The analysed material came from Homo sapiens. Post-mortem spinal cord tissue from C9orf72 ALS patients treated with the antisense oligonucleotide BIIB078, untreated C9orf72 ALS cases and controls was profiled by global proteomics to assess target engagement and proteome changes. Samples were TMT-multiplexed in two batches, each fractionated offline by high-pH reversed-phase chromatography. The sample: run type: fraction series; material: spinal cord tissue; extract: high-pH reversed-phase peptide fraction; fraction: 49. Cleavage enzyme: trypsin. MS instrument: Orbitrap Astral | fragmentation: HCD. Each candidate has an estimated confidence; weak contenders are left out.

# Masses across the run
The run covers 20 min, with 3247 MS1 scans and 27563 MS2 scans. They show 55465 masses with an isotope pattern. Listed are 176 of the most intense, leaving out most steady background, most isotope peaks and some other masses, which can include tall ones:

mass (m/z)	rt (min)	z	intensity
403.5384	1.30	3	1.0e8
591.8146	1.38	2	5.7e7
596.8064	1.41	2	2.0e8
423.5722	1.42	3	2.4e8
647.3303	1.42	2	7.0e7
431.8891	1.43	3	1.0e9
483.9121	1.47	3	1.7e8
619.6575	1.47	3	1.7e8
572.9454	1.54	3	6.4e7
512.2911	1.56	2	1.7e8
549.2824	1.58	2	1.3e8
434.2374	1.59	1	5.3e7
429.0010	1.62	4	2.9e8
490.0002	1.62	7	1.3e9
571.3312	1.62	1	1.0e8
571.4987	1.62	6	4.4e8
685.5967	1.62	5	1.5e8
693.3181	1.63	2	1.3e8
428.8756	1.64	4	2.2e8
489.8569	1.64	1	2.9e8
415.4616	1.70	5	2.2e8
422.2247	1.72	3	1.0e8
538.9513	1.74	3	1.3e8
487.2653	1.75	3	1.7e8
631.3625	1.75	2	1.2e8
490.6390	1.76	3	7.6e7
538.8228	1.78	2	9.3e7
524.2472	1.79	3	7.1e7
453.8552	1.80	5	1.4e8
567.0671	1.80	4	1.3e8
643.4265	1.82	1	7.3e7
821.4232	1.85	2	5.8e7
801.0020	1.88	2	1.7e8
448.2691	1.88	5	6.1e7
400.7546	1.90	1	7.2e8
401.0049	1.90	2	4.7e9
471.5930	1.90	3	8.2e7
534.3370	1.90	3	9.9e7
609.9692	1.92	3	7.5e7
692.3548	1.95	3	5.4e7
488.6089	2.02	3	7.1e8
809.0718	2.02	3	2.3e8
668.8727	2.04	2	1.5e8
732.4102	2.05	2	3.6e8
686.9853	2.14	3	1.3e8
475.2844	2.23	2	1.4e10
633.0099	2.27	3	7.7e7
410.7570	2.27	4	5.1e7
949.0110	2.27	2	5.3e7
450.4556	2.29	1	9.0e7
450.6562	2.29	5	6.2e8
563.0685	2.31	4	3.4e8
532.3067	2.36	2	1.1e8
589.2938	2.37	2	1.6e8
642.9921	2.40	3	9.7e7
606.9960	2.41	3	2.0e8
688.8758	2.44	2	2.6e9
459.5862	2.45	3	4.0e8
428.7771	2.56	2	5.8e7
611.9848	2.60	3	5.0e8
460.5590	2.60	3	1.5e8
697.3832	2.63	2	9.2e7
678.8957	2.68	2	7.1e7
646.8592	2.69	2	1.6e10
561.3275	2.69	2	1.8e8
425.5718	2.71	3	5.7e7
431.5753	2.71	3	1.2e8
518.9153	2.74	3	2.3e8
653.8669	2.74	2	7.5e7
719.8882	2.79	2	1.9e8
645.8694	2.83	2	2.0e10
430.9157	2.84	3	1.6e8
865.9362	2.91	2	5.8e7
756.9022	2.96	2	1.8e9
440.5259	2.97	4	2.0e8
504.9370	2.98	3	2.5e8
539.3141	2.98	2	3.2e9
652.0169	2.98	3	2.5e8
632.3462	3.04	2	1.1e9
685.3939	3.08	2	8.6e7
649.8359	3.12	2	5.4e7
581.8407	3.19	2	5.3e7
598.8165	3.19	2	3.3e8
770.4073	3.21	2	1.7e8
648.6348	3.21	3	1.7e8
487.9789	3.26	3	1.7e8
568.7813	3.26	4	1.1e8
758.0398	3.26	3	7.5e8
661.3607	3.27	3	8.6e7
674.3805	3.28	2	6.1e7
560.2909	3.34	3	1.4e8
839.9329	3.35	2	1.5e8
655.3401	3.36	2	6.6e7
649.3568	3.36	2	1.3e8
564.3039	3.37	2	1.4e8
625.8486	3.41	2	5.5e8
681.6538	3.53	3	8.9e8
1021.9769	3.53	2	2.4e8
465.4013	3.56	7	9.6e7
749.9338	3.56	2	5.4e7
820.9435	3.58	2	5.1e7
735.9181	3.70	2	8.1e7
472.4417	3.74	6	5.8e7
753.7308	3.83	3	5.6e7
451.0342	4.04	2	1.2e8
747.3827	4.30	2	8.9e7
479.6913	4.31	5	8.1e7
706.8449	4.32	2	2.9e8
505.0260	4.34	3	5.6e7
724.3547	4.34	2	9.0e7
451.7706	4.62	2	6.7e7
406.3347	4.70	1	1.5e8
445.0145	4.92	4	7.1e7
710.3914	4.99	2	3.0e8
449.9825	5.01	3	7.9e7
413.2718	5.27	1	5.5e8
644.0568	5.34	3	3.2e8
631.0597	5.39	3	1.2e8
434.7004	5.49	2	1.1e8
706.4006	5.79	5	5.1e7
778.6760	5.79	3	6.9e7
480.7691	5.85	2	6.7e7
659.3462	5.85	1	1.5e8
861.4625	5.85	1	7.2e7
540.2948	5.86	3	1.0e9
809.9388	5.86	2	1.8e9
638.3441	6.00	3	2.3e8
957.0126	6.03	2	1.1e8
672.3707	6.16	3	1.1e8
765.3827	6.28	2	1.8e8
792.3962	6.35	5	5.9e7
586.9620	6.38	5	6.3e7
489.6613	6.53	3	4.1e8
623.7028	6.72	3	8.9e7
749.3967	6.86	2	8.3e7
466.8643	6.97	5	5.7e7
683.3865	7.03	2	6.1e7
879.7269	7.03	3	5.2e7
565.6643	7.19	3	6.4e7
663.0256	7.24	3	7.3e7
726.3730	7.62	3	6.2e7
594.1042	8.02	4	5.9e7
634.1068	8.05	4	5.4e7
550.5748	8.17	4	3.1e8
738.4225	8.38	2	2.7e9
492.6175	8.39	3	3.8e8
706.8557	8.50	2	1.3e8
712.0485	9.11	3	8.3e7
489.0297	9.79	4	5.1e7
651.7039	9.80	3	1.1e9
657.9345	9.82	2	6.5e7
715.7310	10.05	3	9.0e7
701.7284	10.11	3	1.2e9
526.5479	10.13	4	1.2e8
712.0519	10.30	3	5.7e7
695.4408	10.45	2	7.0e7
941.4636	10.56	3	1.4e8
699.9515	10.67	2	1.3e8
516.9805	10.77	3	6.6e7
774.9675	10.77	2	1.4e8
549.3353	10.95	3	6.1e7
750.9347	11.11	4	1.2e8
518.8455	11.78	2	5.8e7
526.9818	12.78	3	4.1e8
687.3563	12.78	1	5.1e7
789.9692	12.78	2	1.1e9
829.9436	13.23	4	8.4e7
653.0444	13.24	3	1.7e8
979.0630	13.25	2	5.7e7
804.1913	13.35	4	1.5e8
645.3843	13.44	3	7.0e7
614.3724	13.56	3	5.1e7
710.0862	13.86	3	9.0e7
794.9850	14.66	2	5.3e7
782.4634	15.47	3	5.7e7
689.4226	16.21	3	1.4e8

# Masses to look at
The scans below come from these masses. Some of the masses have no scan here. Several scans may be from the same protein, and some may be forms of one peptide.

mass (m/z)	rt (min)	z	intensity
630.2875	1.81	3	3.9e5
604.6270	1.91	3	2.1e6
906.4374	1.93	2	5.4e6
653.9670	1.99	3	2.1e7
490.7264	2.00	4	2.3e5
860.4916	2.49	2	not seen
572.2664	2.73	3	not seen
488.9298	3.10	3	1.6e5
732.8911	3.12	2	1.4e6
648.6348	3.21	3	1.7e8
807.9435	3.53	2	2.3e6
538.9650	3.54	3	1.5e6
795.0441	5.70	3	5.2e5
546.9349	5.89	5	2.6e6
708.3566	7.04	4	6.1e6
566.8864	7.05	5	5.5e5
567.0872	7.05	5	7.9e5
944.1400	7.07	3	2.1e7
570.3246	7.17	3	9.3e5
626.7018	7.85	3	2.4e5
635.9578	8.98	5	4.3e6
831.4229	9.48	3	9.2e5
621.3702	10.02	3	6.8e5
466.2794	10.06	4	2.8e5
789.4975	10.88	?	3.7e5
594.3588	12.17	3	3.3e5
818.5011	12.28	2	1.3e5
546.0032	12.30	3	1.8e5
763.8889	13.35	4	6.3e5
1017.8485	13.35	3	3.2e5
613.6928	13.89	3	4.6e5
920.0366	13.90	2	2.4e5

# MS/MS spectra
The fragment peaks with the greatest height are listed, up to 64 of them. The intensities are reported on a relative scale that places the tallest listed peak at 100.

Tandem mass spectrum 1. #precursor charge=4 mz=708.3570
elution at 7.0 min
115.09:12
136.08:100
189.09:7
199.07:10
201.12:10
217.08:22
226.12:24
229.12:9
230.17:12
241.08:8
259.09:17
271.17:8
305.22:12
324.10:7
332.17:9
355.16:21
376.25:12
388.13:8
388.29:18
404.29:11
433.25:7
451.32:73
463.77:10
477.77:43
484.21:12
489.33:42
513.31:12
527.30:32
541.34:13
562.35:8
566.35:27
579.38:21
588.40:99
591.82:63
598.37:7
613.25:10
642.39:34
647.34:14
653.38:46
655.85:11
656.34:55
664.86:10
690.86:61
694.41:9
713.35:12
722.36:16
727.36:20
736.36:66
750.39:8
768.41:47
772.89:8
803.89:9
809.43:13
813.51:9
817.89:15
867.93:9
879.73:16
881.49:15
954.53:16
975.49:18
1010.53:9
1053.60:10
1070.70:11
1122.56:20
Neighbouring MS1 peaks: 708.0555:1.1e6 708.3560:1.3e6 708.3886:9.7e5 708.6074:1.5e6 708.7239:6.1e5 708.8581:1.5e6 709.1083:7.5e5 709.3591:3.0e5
Proposed peptides:
1. (+304.21)-VHTPSGAVEEC(+57.02)YVSELDSDK(+304.21) | 99%
Peak labels:
| m/z | ion |
|---|---|
| 136.08 | immonium Y |
| 451.32 | y1 |
| 736.36 | b11(2+) |
| 591.82 | b9(2+) |
| 656.34 | b10(2+) |
| 768.41 | y4 |
| 653.38 | y3 |
| 477.77 | b7(2+) |
| 642.39 | b3 |
| 527.30 | b8(2+) |
| 566.35 | y2 |
| 217.08 | SE internal |
| 727.36 | b11-H2O(2+) |
| 259.09 | EE internal |
| 954.53 | b7 |
| 881.49 | y5 |
| 817.89 | b12(2+) |
| 647.34 | b10-H2O(2+) |
| 541.34 | b2 |
| 305.22 | intact tag |
| 404.29 | b1 |
| 199.07 | SE-H2O internal |
| 1053.60 | b8 |
| 201.12 | VE-CO internal |
| 229.12 | VE internal |
| 1010.53 | y6 |
| 241.08 | EE-H2O internal |
| 750.39 | y4-H2O |
| 271.17 | b2(2+) |
| 189.09 | SE-CO internal |
| 433.25 | b6-H2O(2+) |
| 324.10 | C(+57.02)Y internal |

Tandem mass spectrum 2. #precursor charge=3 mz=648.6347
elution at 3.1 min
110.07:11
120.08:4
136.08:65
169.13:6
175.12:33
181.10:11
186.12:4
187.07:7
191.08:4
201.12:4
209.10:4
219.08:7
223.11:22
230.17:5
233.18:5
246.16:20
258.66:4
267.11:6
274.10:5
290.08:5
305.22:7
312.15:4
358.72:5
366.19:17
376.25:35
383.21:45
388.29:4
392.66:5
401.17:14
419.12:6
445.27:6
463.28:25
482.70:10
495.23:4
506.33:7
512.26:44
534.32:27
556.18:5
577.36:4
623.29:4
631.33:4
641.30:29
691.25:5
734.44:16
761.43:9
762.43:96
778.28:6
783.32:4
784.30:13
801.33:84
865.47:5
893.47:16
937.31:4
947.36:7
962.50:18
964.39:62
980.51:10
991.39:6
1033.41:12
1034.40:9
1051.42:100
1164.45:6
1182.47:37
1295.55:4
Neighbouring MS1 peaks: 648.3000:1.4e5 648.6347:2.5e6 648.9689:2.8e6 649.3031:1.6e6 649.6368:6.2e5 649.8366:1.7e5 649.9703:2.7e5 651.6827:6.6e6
Proposed peptides:
1. (+304.21)-ASADLMSYC(+57.02)EEHAR | 99%
Peak labels:
| m/z | ion |
|---|---|
| 1051.42 | y8 |
| 762.43 | b5 |
| 801.33 | y6 |
| 136.08 | immonium Y |
| 964.39 | y7 |
| 383.21 | y3 |
| 512.26 | y4 |
| 1182.47 | y9 |
| 376.25 | b1 |
| 175.12 | y1 |
| 641.30 | y5 |
| 534.32 | b3 |
| 463.28 | b2 |
| 246.16 | y2 |
| 962.50 | b7-H2O |
| 366.19 | y3-NH3 |
| 893.47 | b6 |
| 734.44 | a5 |
| 401.17 | y6(2+) |
| 784.30 | y6-NH3 |
| 1033.41 | y8-H2O |
| 110.07 | immonium H |
| 482.70 | y7(2+) |
| 980.51 | b7 |
| 1034.40 | y8-NH3 |
| 305.22 | intact tag |
| 219.08 | MS internal |
| 506.33 | a3 |
| 947.36 | y7-NH3 |
| 187.07 | AD internal |
| 445.27 | b2-H2O |
| 267.11 | EH internal |
| 419.12 | C(+57.02)EE internal |
| 1164.45 | y9-H2O |
| 392.66 | y6-NH3(2+) |
| 556.18 | C(+57.02)EEH internal |
| 290.08 | C(+57.02)E internal |
| 865.47 | a6 |
| 274.10 | SAD internal |
| 191.08 | MS-CO internal |
| 783.32 | y6-H2O |
| 623.29 | y5-H2O |
| 631.33 | b4-H2O |
| 312.15 | y5-H2O(2+) |
| 209.10 | HA internal |
| 1295.55 | y10 |
| 495.23 | y4-NH3 |

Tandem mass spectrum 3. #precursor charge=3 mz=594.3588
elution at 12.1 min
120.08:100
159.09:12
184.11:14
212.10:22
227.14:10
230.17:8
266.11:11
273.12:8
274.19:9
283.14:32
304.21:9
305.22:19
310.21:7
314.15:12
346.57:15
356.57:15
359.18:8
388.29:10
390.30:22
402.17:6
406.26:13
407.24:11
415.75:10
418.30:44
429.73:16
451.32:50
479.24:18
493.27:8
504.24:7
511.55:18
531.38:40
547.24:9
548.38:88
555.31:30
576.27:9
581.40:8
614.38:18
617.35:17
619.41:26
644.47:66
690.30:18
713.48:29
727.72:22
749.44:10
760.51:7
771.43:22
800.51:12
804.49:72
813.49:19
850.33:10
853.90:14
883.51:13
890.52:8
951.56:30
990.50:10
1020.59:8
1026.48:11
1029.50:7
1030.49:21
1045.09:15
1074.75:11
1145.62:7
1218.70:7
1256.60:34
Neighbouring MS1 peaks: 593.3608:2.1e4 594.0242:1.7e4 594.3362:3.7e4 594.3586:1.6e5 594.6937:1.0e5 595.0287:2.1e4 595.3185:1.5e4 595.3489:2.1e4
Proposed peptides:
1. (+304.21)-ILIC(+57.02)FPNAPK(+304.21) | 99%
Peak labels:
| m/z | ion |
|---|---|
| 120.08 | immonium F |
| 548.38 | y2 |
| 804.49 | b4 |
| 644.47 | b3 |
| 451.32 | y1 |
| 418.30 | b1 |
| 531.38 | b2 |
| 283.14 | PNA internal |
| 951.56 | b5 |
| 619.41 | y3 |
| 212.10 | PN internal |
| 390.30 | a1 |
| 184.11 | PN-CO internal |
| 407.24 | y5-NH3(2+) |
| 415.75 | y5(2+) |
| 1145.62 | b7-NH3 |
| 310.21 | y3(2+) |

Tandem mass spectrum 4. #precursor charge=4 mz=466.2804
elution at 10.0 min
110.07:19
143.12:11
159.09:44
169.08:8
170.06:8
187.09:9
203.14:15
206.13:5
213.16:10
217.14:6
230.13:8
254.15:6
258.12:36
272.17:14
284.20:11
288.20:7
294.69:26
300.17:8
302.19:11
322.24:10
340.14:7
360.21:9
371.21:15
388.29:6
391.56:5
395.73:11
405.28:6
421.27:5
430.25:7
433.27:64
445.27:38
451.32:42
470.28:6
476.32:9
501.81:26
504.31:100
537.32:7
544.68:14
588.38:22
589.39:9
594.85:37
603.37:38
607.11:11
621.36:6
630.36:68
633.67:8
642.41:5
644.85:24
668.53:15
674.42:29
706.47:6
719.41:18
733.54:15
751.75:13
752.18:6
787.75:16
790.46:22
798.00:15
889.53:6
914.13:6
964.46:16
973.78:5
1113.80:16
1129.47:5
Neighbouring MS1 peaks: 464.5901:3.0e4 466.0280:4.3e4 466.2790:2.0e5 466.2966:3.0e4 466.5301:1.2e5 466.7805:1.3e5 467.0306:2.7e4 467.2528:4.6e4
Proposed peptides:
1. (+304.21)-QAVAWLVAMHK(+304.21) | 99%
Peak labels:
| m/z | ion |
|---|---|
| 504.31 | b2 |
| 630.36 | y8(2+) |
| 433.27 | b1 |
| 159.09 | immonium W |
| 451.32 | y1 |
| 603.37 | b3 |
| 445.27 | y5(2+) |
| 594.85 | y7(2+) |
| 258.12 | AW internal |
| 674.42 | b4 |
| 501.81 | y6(2+) |
| 294.69 | y2(2+) |
| 588.38 | y2 |
| 790.46 | y4 |
| 110.07 | immonium H |
| 719.41 | y3 |
| 371.21 | AWL internal |
| 272.17 | WL-CO internal |
| 284.20 | LVA internal |
| 395.73 | y4(2+) |
| 213.16 | LV internal |
| 476.32 | a2 |
| 360.21 | y3(2+) |
| 300.17 | WL internal |
| 230.13 | AW-CO internal |
| 340.14 | AMH internal |
| 405.28 | a1 |
| 470.28 | VAWL internal |
| 889.53 | y5 |

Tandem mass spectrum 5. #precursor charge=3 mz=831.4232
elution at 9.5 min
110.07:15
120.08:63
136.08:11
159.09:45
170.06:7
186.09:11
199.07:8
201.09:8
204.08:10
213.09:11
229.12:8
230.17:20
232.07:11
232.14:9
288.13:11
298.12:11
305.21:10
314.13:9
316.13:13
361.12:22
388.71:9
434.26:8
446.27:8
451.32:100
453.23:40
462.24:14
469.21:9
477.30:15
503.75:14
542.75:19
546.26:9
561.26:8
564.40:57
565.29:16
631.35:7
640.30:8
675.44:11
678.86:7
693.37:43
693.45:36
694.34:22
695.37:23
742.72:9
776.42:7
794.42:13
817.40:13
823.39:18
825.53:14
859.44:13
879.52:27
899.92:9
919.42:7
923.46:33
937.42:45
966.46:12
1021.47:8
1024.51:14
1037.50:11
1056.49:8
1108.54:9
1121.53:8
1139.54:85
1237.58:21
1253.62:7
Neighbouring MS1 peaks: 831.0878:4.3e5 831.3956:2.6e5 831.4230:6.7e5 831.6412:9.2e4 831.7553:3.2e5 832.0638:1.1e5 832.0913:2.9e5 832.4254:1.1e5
Proposed peptides:
1. (+304.21)-TASETETDIC(+57.02)AEWEIK(+304.21) picked at isotope +1 | 99%
Peak labels:
| m/z | ion |
|---|---|
| 451.32 | y1 |
| 1139.54 | b8 |
| 564.40 | y2 |
| 159.09 | immonium W |
| 693.37 | b4 |
| 693.45 | y3 |
| 923.46 | b6 |
| 879.52 | y4 |
| 361.12 | C(+57.02)AE internal |
| 477.30 | b2 |
| 1024.51 | b7 |
| 794.42 | b5 |
| 316.13 | EW internal |
| 675.44 | y3-H2O |
| 298.12 | EW-H2O internal |
| 288.13 | EW-CO internal |
| 232.07 | C(+57.02)A internal |
| 204.08 | C(+57.02)A-CO internal |
| 305.21 | intact tag |
| 201.09 | AE internal |
| 229.12 | DI internal |
| 1121.53 | b8-H2O |

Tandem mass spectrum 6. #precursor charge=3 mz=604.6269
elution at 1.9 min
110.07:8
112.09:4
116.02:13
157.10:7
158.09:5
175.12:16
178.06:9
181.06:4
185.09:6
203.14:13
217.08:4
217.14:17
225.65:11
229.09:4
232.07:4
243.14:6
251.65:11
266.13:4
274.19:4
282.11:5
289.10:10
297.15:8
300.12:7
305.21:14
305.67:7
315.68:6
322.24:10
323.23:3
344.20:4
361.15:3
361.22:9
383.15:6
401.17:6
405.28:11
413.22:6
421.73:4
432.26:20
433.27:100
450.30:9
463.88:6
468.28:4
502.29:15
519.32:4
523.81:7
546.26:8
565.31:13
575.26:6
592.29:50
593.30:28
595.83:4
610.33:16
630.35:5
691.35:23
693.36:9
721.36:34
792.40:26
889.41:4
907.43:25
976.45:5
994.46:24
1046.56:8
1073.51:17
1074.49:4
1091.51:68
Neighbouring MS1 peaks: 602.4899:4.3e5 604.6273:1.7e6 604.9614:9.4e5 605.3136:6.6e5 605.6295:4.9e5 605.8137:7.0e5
Proposed peptides:
1. (+304.21)-QC(+57.02)QPSDTVC(+57.02)ASVR | 99%
Peak labels:
| m/z | ion |
|---|---|
| 433.27 | b1 |
| 1091.51 | y10 |
| 592.29 | y5 |
| 721.36 | b3 |
| 593.30 | b2 |
| 792.40 | y7 |
| 907.43 | y8 |
| 994.46 | y9 |
| 691.35 | y6 |
| 432.26 | y4 |
| 1073.51 | y10-H2O |
| 175.12 | y1 |
| 305.21 | intact tag |
| 565.31 | a2 |
| 405.28 | a1 |
| 289.10 | C(+57.02)Q internal |
| 361.22 | y3 |
| 693.36 | a3 |
| 546.26 | y10(2+) |
| 157.10 | PS-CO internal |
| 300.12 | PSD internal |
| 401.17 | PSDT internal |
| 575.26 | y5-NH3 |
| 185.09 | PS internal |
| 976.45 | y9-H2O |
| 158.09 | y1-NH3 |
| 282.11 | PSD-H2O internal |
| 217.08 | DT internal |
| 274.19 | y2 |
| 232.07 | C(+57.02)A internal |
| 112.09 | immonium R-NH3 |
| 889.41 | y8-H2O |
| 1074.49 | y10-NH3 |
| 344.20 | y3-NH3 |
| 361.15 | TVC(+57.02) internal |

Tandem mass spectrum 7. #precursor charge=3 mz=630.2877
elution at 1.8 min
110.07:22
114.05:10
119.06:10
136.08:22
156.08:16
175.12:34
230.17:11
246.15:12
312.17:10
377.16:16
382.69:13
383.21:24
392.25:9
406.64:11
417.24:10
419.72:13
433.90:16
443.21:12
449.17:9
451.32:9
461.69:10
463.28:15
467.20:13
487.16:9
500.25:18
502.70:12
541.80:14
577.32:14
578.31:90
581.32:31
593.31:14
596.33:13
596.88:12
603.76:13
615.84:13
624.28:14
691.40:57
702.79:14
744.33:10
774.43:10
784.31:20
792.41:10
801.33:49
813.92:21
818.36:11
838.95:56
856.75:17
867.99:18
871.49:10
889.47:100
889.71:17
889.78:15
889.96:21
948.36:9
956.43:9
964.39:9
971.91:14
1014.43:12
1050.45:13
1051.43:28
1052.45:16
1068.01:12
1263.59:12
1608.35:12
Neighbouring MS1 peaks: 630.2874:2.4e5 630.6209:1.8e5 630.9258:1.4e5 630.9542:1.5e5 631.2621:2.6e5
Relative to scan 2, the neutral mass is about 55.04 Da lighter. Shared peaks include scan 2's y1, y2, y3, y6, y7 and y8.
Proposed peptides:
1. (+304.21)-SADLM(+15.99)SYC(+57.02)EEHAR | 99%
Peak labels:
| m/z | ion |
|---|---|
| 578.31 | b3 |
| 691.40 | b4 |
| 801.33 | y6 |
| 175.12 | y1 |
| 1051.43 | y8 |
| 383.21 | y3 |
| 136.08 | immonium Y |
| 110.07 | immonium H |
| 784.31 | y6-NH3 |
| 463.28 | b2 |
| 246.15 | y2 |
| 774.43 | b5-CH4SO |
| 964.39 | y7 |
| 392.25 | b1 |

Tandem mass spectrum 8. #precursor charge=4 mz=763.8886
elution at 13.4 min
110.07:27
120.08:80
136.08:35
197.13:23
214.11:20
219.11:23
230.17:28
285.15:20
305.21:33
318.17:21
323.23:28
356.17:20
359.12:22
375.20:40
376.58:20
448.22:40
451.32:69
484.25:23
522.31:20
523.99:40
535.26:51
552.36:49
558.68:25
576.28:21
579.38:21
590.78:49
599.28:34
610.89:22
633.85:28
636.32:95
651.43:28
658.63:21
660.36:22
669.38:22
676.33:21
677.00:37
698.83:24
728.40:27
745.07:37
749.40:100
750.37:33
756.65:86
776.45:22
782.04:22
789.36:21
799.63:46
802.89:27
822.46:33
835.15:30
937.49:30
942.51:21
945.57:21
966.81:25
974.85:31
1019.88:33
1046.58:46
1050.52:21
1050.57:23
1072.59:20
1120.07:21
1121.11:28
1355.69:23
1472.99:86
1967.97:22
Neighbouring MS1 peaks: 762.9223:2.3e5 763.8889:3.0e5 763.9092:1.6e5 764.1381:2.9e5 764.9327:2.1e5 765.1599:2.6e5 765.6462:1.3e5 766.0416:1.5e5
Proposed peptides:
1. (+304.21)-DDTIM(+15.99)ATESEVTAFAVLDQDQK(+304.21) picked at isotope +1 | 90%
Peak labels:
| m/z | ion |
|---|---|
| 749.40 | b4 |
| 636.32 | b3 |
| 120.08 | immonium F |
| 451.32 | y1 |
| 535.26 | b2 |
| 305.21 | intact tag |
| 822.46 | y4 |
| 937.49 | y5 |
| 1050.57 | y6 |
| 359.12 | DQD internal |
| 1050.52 | b7-H2O |
| 579.38 | y2 |

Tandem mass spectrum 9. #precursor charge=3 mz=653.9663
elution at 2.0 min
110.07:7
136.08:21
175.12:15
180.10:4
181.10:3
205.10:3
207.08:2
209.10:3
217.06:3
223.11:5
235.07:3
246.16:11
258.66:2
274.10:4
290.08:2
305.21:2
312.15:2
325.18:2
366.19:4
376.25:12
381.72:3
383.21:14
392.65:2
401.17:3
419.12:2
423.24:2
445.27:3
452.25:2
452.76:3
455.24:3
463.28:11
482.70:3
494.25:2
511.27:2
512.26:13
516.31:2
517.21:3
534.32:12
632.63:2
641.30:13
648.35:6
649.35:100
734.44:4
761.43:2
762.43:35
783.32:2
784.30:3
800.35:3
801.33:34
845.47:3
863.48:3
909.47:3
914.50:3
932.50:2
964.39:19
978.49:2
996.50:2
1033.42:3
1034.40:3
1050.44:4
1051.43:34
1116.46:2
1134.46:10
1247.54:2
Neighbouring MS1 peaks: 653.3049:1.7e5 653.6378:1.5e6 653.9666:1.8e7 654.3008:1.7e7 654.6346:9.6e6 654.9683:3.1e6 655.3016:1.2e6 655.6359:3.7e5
Relative to scan 2, this peptide measures about 15.99 Da heavier. Shared peaks include that scan's y3, y4, y5, y6, y6(2+), y7, y7(2+) and y8. Moved by the same mass: that scan's b6 to 909.47, b7 to 996.50.
Proposed peptides:
1. (+304.21)-ASADLM(+15.99)SYC(+57.02)EEHAR | 99%
Peak labels:
| m/z | ion |
|---|---|
| 649.35 | b4 |
| 762.43 | b5 |
| 801.33 | y6 |
| 1051.43 | y8 |
| 136.08 | immonium Y |
| 964.39 | y7 |
| 175.12 | y1 |
| 383.21 | y3 |
| 641.30 | y5 |
| 512.26 | y4 |
| 534.32 | b3 |
| 376.25 | b1 |
| 246.16 | y2 |
| 463.28 | b2 |
| 1134.46 | y9-CH4SO |
| 110.07 | immonium H |
| 734.44 | a5 |
| 274.10 | SAD internal |
| 366.19 | y3-NH3 |
| 1033.42 | y8-H2O |
| 482.70 | y7(2+) |
| 445.27 | b2-H2O |
| 235.07 | M(+15.99)S internal |
| 217.06 | M(+15.99)S-H2O internal |
| 909.47 | b6 |
| 845.47 | b6-CH4SO |
| 401.17 | y6(2+) |
| 1034.40 | y8-NH3 |
| 784.30 | y6-NH3 |
| 517.21 | y8-H2O(2+) |
| 209.10 | HA internal |
| 290.08 | C(+57.02)E internal |
| 632.63 | precursor-CH4SO(3+) |
| 516.31 | b3-H2O |
| 419.12 | C(+57.02)EE internal |
| 305.21 | intact tag |
| 392.65 | y6-NH3(2+) |
| 932.50 | b7-CH4SO |
| 783.32 | y6-H2O |
| 207.08 | M(+15.99)S-CO internal |
| 996.50 | b7 |
| 494.25 | y4-H2O |
| 978.49 | b7-H2O |

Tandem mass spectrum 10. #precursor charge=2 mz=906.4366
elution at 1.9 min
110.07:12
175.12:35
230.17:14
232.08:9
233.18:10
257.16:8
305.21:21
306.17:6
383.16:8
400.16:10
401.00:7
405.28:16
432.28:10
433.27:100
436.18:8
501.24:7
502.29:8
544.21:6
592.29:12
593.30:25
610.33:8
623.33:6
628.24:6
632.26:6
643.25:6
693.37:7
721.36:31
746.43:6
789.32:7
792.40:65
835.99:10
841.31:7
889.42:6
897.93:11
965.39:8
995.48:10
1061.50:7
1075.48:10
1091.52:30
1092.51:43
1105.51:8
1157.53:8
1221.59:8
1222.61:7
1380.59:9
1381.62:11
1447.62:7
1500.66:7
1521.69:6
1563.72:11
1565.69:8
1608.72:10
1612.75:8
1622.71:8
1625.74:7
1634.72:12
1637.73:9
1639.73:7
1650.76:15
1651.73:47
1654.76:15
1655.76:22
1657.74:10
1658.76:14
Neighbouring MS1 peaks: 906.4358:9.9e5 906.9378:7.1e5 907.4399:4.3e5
The same neutral mass as scan 6, at another charge and at about the same time. Shared peaks include that scan's b1, b2, b3, y1, y5, y7 and y10.
Proposed peptides:
1. (+304.21)-QC(+57.02)QPSDTVC(+57.02)ASVR | 98%
Peak labels:
| m/z | ion |
|---|---|
| 433.27 | b1 |
| 792.40 | y7 |
| 175.12 | y1 |
| 721.36 | b3 |
| 1091.52 | y10 |
| 593.30 | b2 |
| 305.21 | intact tag |
| 405.28 | a1 |
| 592.29 | y5 |
| 897.93 | precursor-NH3(2+) |
| 1637.73 | b12 |
| 257.16 | y2-NH3 |
| 693.37 | a3 |
| 889.42 | y8-H2O |

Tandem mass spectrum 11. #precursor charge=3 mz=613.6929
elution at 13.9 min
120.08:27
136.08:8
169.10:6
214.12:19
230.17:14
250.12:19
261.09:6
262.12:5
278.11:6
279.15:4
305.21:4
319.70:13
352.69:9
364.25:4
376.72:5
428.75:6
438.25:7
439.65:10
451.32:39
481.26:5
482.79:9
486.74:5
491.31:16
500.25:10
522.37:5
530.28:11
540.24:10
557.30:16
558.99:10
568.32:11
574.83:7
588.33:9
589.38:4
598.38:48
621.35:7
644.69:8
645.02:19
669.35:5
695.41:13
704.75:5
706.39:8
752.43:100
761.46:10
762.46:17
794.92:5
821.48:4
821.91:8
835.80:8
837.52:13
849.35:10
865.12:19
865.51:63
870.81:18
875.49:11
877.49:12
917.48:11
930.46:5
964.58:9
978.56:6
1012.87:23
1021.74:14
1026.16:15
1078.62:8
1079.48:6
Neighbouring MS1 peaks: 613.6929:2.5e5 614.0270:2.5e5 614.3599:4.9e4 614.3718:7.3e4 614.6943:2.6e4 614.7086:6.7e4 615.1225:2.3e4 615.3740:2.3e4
Proposed peptides:
1. (+304.21)-SVFGGLVNYFK(+304.21) | 99%
Peak labels:
| m/z | ion |
|---|---|
| 752.43 | b5 |
| 865.51 | b6 |
| 598.38 | y2 |
| 451.32 | y1 |
| 120.08 | immonium F |
| 214.12 | VN internal |
| 250.12 | NY-CO internal |
| 491.31 | b2 |
| 695.41 | b4 |
| 837.52 | a6 |
| 875.49 | y4 |
| 761.46 | y3 |
| 964.58 | b7 |
| 1078.62 | b8 |
| 136.08 | immonium Y |
| 438.25 | y4(2+) |
| 278.11 | NY internal |
| 305.21 | intact tag |
| 364.25 | a1 |

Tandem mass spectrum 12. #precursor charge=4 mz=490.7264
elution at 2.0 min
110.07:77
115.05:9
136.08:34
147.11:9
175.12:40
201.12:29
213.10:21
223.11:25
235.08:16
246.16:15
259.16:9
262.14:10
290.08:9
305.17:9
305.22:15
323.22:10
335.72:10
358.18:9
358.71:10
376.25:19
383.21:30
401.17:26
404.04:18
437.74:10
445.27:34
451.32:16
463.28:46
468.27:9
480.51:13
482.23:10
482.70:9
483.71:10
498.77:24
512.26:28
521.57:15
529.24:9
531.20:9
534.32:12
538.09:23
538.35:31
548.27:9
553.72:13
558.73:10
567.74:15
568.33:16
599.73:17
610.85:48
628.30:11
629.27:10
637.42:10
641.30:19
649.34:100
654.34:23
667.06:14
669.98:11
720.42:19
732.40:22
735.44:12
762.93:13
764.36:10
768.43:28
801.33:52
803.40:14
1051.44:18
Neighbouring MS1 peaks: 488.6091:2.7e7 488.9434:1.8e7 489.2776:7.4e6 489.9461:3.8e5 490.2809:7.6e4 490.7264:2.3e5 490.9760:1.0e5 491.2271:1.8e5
Same neutral mass as scan 9, at another charge and at about the same time. The peaks in common include scan 9's y2, y3, y4, y5, y6, y6(2+), y7(2+) and y8.
Proposed peptides:
1. (+304.21)-ASADLM(+15.99)SYC(+57.02)EEHAR | 99%
Peak labels:
| m/z | ion |
|---|---|
| 649.34 | b4 |
| 110.07 | immonium H |
| 801.33 | y6 |
| 463.28 | b2 |
| 175.12 | y1 |
| 136.08 | immonium Y |
| 445.27 | b2-H2O |
| 383.21 | y3 |
| 512.26 | y4 |
| 401.17 | y6(2+) |
| 641.30 | y5 |
| 376.25 | b1 |
| 1051.44 | y8 |
| 599.73 | y9(2+) |
| 235.08 | M(+15.99)S internal |
| 567.74 | y9-CH4SO(2+) |
| 246.16 | y2 |
| 534.32 | b3 |
| 482.70 | y7(2+) |
| 290.08 | C(+57.02)E internal |

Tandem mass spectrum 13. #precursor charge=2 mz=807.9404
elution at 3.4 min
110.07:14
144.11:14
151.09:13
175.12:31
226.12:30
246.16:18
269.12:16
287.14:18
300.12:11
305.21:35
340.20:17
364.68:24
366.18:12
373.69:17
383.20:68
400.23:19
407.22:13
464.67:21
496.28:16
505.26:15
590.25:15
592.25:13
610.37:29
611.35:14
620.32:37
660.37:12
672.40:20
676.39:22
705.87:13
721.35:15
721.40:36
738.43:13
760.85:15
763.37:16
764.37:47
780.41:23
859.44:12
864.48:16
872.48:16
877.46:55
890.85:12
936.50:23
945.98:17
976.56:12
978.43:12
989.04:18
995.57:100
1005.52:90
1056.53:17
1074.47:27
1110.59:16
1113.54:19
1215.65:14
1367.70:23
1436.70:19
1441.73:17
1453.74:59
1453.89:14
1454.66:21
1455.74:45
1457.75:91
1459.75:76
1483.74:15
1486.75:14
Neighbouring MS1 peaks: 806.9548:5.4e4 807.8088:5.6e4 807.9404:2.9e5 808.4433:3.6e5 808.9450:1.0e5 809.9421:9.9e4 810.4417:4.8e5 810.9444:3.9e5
Proposed peptides:
1. (+304.21)-EADGSLQPLPQR | 99%
Peak labels:
| m/z | ion |
|---|---|
| 995.57 | y9 |
| 1005.52 | b7 |
| 383.20 | y3-NH3 |
| 877.46 | b6 |
| 764.37 | b5 |
| 620.32 | b3 |
| 721.40 | y6-NH3 |
| 305.21 | intact tag |
| 175.12 | y1 |
| 610.37 | y5 |
| 400.23 | y3 |
| 1110.59 | y10 |
| 496.28 | y4-NH3 |
| 1215.65 | b9 |
| 738.43 | y6 |
| 859.44 | b6-H2O |

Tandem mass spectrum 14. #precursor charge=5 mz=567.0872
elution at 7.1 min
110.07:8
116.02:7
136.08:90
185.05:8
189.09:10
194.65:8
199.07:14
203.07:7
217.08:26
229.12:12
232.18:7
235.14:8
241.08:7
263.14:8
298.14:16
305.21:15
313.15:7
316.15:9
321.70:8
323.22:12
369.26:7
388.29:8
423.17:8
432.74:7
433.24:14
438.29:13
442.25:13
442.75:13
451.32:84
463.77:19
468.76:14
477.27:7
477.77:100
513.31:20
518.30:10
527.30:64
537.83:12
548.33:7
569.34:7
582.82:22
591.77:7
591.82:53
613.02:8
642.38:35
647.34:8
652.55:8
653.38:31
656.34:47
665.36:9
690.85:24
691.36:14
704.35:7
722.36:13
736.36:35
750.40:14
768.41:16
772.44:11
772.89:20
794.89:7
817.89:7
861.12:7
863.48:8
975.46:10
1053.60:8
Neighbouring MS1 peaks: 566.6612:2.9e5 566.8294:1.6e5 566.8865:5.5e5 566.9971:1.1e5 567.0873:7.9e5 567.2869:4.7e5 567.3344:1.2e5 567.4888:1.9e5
Proposed peptides:
1. (+304.21)-VHTPSGAVEEC(+57.02)YVSELDSDK(+304.21) picked at isotope +1 | 99%
Peak labels:
| m/z | ion |
|---|---|
| 477.77 | b7(2+) |
| 136.08 | immonium Y |
| 451.32 | y1 |
| 527.30 | b8(2+) |
| 591.82 | b9(2+) |
| 656.34 | b10(2+) |
| 642.38 | b3 |
| 736.36 | b11(2+) |
| 653.38 | y3 |
| 217.08 | SE internal |
| 582.82 | b9-H2O(2+) |
| 768.41 | y4 |
| 298.14 | VSE-H2O internal |
| 305.21 | intact tag |
| 433.24 | b6-H2O(2+) |
| 750.40 | y4-H2O |
| 199.07 | SE-H2O internal |
| 468.76 | b7-H2O(2+) |
| 442.75 | b6(2+) isotope |
| 442.25 | b6(2+) |
| 229.12 | VE internal |
| 189.09 | SE-CO internal |
| 975.46 | b15(2+) |
| 518.30 | b8-H2O(2+) |
| 316.15 | VSE internal |
| 263.14 | YV internal |
| 863.48 | y5-H2O |
| 423.17 | C(+57.02)YV internal |
| 110.07 | immonium H |
| 235.14 | YV-CO internal |
| 647.34 | b10-H2O(2+) |
| 321.70 | b3(2+) |
| 185.05 | DS-H2O internal |
| 1053.60 | b8 |
| 313.15 | PSGA internal |
| 548.33 | y2-H2O |
| 203.07 | DS internal |
| 817.89 | b12(2+) |

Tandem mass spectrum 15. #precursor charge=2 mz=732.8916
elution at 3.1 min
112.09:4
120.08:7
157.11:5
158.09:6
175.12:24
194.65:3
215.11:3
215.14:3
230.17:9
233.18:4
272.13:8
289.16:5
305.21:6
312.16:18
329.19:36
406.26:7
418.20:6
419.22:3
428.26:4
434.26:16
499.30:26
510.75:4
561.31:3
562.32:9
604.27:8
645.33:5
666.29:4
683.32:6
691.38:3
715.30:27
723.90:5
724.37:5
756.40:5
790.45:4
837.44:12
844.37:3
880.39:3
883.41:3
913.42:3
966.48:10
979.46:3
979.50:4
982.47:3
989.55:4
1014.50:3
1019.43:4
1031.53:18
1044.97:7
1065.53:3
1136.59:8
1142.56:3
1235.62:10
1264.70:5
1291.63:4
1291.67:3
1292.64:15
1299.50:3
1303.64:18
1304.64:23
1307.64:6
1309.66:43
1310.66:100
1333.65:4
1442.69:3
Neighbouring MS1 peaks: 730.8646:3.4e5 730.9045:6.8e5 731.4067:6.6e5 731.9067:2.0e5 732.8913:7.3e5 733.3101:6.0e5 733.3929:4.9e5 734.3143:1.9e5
Proposed peptides:
1. (+304.21)-EQFQEAVPGR | 99%
Peak labels:
| m/z | ion |
|---|---|
| 329.19 | y3 |
| 499.30 | y5 |
| 175.12 | y1 |
| 1031.53 | y9 |
| 312.16 | y3-NH3 |
| 434.26 | b1 |
| 837.44 | b4 |
| 966.48 | b5 |
| 562.32 | b2 |
| 1136.59 | b7 |
| 120.08 | immonium F |
| 406.26 | a1 |
| 158.09 | y1-NH3 |
| 305.21 | intact tag |
| 157.11 | y1-H2O |
| 756.40 | y7 |
| 724.37 | precursor-NH3(2+) |
| 112.09 | immonium R-NH3 |
| 428.26 | y4 |
| 691.38 | b3-H2O |
| 215.11 | y2-NH3 |
| 1014.50 | y9-NH3 |

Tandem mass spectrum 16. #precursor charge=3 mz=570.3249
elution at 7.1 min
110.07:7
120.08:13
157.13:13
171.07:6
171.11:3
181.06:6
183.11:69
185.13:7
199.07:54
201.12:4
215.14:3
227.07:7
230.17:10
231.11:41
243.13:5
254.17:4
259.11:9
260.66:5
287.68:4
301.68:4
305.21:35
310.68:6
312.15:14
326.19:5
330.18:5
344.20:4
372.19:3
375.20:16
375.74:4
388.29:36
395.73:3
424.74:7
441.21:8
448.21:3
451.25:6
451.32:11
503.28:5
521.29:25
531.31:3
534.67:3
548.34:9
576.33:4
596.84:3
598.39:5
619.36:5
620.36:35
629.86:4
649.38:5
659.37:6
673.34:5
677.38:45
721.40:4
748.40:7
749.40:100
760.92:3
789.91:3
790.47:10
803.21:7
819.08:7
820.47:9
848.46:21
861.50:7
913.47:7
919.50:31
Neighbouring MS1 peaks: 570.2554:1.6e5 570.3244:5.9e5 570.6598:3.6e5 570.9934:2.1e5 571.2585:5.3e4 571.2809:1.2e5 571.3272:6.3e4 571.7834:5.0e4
Proposed peptides:
1. (+304.21)-DTVEVALED(-18.01)K(+304.21) | 85%
2. (+304.21)-DTVEVALE(-18.01)DK(+304.21) | 5%
Same sequence; the site is what is uncertain.
Peak labels for the first candidate:
| m/z | ion |
|---|---|
| 749.40 | b4 |
| 677.38 | y3 |
| 620.36 | b3 |
| 305.21 | intact tag |
| 919.50 | b6 |
| 521.29 | b2 |
| 848.46 | b5 |
| 451.32 | y1 |
| 790.47 | y4 |
| 548.34 | y2 |
| 820.47 | a5 |
| 861.50 | y5 |
| 659.37 | y3-H2O |
| 503.28 | b2-H2O |
| 721.40 | a4 |
| 395.73 | y4(2+) |
| 531.31 | y2-NH3 |

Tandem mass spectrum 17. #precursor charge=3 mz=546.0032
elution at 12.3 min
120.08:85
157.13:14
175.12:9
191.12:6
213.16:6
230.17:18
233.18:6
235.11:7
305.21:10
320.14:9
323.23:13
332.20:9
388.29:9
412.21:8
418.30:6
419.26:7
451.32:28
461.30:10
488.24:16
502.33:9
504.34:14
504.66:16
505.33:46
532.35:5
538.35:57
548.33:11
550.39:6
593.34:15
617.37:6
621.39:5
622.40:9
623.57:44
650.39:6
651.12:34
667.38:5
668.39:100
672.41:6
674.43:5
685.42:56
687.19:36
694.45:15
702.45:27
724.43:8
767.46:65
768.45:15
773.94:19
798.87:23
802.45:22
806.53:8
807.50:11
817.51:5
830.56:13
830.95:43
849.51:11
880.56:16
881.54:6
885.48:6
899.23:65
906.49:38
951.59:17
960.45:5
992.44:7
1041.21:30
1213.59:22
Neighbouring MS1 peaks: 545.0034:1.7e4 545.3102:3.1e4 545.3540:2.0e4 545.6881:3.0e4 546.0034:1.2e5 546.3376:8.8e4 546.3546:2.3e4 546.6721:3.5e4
Proposed peptides:
1. (+304.21)-LSYVIAFSK(+304.21) | 99%
Peak labels:
| m/z | ion |
|---|---|
| 668.39 | b3 |
| 120.08 | immonium F |
| 767.46 | b4 |
| 538.35 | y2 |
| 685.42 | y3 |
| 505.33 | b2 |
| 451.32 | y1 |
| 951.59 | b6 |
| 880.56 | b5 |
| 305.21 | intact tag |
| 332.20 | IAF internal |
| 418.30 | b1 |
| 650.39 | b3-H2O |

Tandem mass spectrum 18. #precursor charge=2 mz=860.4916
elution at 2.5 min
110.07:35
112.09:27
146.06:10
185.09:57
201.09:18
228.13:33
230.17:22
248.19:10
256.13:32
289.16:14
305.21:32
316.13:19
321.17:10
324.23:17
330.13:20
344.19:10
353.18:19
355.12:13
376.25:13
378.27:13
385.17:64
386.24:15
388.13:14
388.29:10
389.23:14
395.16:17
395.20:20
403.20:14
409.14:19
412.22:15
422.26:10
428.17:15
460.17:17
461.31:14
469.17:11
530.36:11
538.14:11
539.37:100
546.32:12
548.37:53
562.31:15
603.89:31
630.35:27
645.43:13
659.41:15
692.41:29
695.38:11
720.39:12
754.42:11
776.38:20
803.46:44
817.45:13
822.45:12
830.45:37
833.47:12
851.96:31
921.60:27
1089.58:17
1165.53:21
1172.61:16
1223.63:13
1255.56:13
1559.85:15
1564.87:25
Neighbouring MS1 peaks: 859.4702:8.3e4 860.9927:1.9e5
Proposed peptides:
1. (+42.01)-AAAEEEPK(+304.21)PK(+304.21) | 60%
Peak labels:
| m/z | ion |
|---|---|
| 385.17 | b4 |
| 185.09 | b2 |
| 548.37 | y2 |
| 228.13 | a3 |
| 256.13 | b3 |
| 305.21 | intact tag |
| 603.89 | y5(2+) |
| 330.13 | AEE internal |
| 1172.61 | b8 |
| 659.41 | y6-H2O(2+) |
| 530.36 | y2-H2O |

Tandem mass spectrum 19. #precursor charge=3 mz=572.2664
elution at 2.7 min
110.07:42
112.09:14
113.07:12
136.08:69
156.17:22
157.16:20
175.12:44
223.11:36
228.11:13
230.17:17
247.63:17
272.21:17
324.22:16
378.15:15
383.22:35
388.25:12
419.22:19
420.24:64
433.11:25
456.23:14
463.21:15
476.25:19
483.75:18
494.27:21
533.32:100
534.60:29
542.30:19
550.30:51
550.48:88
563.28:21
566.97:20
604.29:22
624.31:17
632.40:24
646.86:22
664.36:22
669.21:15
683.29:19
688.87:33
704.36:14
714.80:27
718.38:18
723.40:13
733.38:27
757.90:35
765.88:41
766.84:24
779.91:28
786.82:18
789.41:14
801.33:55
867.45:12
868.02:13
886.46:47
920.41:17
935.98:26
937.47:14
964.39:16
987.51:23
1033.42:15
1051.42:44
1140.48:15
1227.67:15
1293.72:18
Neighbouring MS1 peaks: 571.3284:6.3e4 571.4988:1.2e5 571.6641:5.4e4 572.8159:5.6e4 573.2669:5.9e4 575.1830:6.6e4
Relative to scan 2, this peptide measures about 229.10 Da lighter. The peaks in common include scan 2's y1, y6, y7 and y8. Moved by the same mass: scan 2's b5 to 533.32 (b2 here), b6 to 664.36 (b3 here).
Proposed peptides:
1. (+304.21)-DLMSYC(+57.02)EEHAR | 99%
Peak labels:
| m/z | ion |
|---|---|
| 533.32 | b2 |
| 136.08 | immonium Y |
| 420.24 | b1 |
| 801.33 | y6 |
| 1051.42 | y8 |
| 175.12 | y1 |
| 110.07 | immonium H |
| 733.38 | b4-H2O |
| 664.36 | b3 |
| 247.63 | y4-H2O(2+) |
| 964.39 | y7 |
| 112.09 | immonium R-NH3 |

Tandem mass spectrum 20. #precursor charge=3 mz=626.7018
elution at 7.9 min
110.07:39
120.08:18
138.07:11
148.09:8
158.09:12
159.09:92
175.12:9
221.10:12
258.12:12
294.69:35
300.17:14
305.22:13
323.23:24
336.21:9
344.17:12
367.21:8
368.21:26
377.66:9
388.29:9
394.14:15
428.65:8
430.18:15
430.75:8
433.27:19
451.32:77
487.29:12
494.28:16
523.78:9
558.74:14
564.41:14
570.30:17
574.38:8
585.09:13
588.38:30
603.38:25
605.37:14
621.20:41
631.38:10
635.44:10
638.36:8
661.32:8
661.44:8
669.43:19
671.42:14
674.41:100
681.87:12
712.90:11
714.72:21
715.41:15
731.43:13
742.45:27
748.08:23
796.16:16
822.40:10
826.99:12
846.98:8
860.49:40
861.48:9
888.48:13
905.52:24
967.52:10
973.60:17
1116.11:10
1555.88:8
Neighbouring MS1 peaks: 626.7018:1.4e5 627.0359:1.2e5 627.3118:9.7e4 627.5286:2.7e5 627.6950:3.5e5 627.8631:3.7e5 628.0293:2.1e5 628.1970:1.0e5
Against scan 4, this peptide measures about 15.99 Da heavier. Shared peaks include that scan's b1, b3, b4, y1, y2 and y2(2+). Shifted by that mass, divided by the ion's charge: scan 4's y3(2+) to 368.21, y5 to 905.52, y8(2+) to 638.36.
Proposed peptides:
1. (+304.21)-QAVAWLVAM(+15.99)HK(+304.21) | 99%
Peak labels:
| m/z | ion |
|---|---|
| 674.41 | b4 |
| 159.09 | immonium W |
| 451.32 | y1 |
| 860.49 | b5 |
| 110.07 | immonium H |
| 294.69 | y2(2+) |
| 588.38 | y2 |
| 742.45 | y4-CH4SO |
| 368.21 | y3(2+) |
| 603.38 | b3 |
| 905.52 | y5 |
| 433.27 | b1 |
| 300.17 | WL internal |
| 671.42 | y3-CH4SO |
| 605.37 | precursor-CH4SO(3+) |
| 305.22 | intact tag |
| 487.29 | b2-NH3 |
| 258.12 | AW internal |
| 336.21 | y3-CH4SO(2+) |
| 638.36 | y8(2+) |

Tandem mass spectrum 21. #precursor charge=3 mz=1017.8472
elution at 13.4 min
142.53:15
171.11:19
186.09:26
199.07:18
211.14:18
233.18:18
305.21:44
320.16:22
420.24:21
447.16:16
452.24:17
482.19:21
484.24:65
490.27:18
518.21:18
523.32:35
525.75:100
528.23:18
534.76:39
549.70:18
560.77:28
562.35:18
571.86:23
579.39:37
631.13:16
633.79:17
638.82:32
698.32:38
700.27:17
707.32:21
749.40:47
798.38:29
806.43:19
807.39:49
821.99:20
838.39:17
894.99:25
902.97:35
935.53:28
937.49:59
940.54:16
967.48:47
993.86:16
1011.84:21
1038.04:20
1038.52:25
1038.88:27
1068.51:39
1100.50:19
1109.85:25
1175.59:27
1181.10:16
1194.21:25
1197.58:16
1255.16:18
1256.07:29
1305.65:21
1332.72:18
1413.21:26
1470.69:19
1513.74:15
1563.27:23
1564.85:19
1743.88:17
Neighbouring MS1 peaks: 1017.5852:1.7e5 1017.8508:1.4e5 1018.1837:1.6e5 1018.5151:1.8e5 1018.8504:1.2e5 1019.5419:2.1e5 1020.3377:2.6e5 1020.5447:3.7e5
Proposed peptides:
1. (+304.21)-DDTIM(+15.99)ATESEVTAFAVLDQDQK(+304.21) | 90%
Peak labels:
| m/z | ion |
|---|---|
| 937.49 | y5 |
| 749.40 | b4 |
| 967.48 | b6 |
| 305.21 | intact tag |
| 1068.51 | b7 |
| 420.24 | b1 |
| 1011.84 | precursor-H2O(3+) |
| 562.35 | y2-NH3 |
| 1197.58 | b8 |

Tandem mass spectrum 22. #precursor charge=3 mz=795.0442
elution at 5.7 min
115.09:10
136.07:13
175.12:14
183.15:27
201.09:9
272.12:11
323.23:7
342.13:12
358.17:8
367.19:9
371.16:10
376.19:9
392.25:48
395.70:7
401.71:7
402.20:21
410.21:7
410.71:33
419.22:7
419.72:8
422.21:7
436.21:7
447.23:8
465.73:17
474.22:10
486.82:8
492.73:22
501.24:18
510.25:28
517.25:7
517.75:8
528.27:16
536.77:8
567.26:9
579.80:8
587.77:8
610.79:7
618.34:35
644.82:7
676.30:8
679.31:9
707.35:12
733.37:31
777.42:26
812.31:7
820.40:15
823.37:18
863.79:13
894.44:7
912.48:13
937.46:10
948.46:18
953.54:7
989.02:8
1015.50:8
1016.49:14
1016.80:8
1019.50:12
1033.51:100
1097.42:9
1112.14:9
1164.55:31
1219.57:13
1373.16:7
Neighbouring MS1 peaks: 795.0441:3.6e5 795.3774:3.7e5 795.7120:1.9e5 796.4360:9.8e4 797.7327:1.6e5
Proposed peptides:
1. (+304.21)-SPEDSQAAEMPIGSMTASNR | 99%
Peak labels:
| m/z | ion |
|---|---|
| 1033.51 | y10 |
| 392.25 | b1 |
| 618.34 | b3 |
| 1164.55 | y11 |
| 733.37 | b4 |
| 823.37 | y8 |
| 948.46 | b6 |
| 820.40 | b5 |
| 175.12 | y1 |
| 1016.49 | y10-NH3 |
| 1219.57 | b9 |
| 1019.50 | b7 |
| 342.13 | PED internal |
| 272.12 | AAE internal |
| 201.09 | AE internal |
| 679.31 | y6 |
| 376.19 | y3 |
| 447.23 | y4 |
| 1015.50 | y10-H2O |
| 358.17 | SQAA internal |
| 517.25 | y10(2+) |

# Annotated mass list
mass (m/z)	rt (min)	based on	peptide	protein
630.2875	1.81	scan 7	(+304.21)-SADLM(+15.99)SYC(+57.02)EEHAR	GNG12
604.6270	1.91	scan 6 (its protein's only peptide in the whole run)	(+304.21)-QC(+57.02)QPSDTVC(+57.02)ASVR	LY6H (rests on one peptide)
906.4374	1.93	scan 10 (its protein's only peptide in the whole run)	(+304.21)-QC(+57.02)QPSDTVC(+57.02)ASVR	LY6H (rests on one peptide)
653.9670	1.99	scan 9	(+304.21)-ASADLM(+15.99)SYC(+57.02)EEHAR	GNG12
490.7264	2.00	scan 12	(+304.21)-ASADLM(+15.99)SYC(+57.02)EEHAR	GNG12
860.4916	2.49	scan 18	(+42.01)-AAAEEEPK(+304.21)PK(+304.21) (uncertain)	ADK, if the peptide is right
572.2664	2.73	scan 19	(+304.21)-DLMSYC(+57.02)EEHAR	GNG12
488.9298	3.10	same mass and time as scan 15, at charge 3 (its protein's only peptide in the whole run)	(+304.21)-EQFQEAVPGR	GJC3 (rests on one peptide)
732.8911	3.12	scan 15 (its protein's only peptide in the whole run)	(+304.21)-EQFQEAVPGR	GJC3 (rests on one peptide)
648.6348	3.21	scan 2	(+304.21)-ASADLMSYC(+57.02)EEHAR	GNG12
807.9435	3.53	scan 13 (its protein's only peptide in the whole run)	(+304.21)-EADGSLQPLPQR	AARS2 (rests on one peptide)
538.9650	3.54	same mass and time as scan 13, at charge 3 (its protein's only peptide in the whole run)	(+304.21)-EADGSLQPLPQR	AARS2 (rests on one peptide)
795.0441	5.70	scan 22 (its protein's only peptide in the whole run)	(+304.21)-SPEDSQAAEMPIGSMTASNR	SLC39A12 (rests on one peptide)
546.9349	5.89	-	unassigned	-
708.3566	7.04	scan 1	(+304.21)-VHTPSGAVEEC(+57.02)YVSELDSDK(+304.21)	FLNC
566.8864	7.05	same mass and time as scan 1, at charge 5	(+304.21)-VHTPSGAVEEC(+57.02)YVSELDSDK(+304.21)	FLNC
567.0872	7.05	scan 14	(+304.21)-VHTPSGAVEEC(+57.02)YVSELDSDK(+304.21) picked at isotope +1	FLNC
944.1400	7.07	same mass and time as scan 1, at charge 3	(+304.21)-VHTPSGAVEEC(+57.02)YVSELDSDK(+304.21)	FLNC
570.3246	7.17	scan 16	(+304.21)-DTVEVALED(-18.01)K(+304.21) (site uncertain)	FLNC
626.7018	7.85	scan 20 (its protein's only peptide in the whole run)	(+304.21)-QAVAWLVAM(+15.99)HK(+304.21)	ZFYVE21 (rests on one peptide)
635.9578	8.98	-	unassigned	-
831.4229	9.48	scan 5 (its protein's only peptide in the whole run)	(+304.21)-TASETETDIC(+57.02)AEWEIK(+304.21) picked at isotope +1	ARHGAP26 (rests on one peptide)
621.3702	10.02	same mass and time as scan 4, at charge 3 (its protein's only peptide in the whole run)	(+304.21)-QAVAWLVAMHK(+304.21)	ZFYVE21 (rests on one peptide)
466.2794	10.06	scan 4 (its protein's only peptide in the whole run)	(+304.21)-QAVAWLVAMHK(+304.21)	ZFYVE21 (rests on one peptide)
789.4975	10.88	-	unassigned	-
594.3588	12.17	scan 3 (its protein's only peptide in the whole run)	(+304.21)-ILIC(+57.02)FPNAPK(+304.21)	PPM1A (rests on one peptide)
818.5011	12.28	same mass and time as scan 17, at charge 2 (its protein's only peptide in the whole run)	(+304.21)-LSYVIAFSK(+304.21)	NGLY1 (rests on one peptide)
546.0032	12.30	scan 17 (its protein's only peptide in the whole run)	(+304.21)-LSYVIAFSK(+304.21)	NGLY1 (rests on one peptide)
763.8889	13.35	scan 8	(+304.21)-DDTIM(+15.99)ATESEVTAFAVLDQDQK(+304.21) picked at isotope +1	ADK
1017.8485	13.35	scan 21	(+304.21)-DDTIM(+15.99)ATESEVTAFAVLDQDQK(+304.21)	ADK
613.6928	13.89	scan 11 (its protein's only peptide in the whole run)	(+304.21)-SVFGGLVNYFK(+304.21)	SNAP29 (rests on one peptide)
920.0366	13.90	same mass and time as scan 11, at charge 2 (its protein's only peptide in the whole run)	(+304.21)-SVFGGLVNYFK(+304.21)	SNAP29 (rests on one peptide)

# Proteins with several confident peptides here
- Scans 1, 14 and 16: 2 peptides of Filamin-C (FLNC, Q14315). These scans cover residues 422-431 and 2444-2463 of its 2725 residues.
- Scans 2, 7, 9, 12 and 19: 3 peptides of Guanine nucleotide-binding protein G(I)/G(S)/G(O) subunit gamma-12 (GNG12, Q9UBI6). These scans cover residues 35-48 of its 72 residues.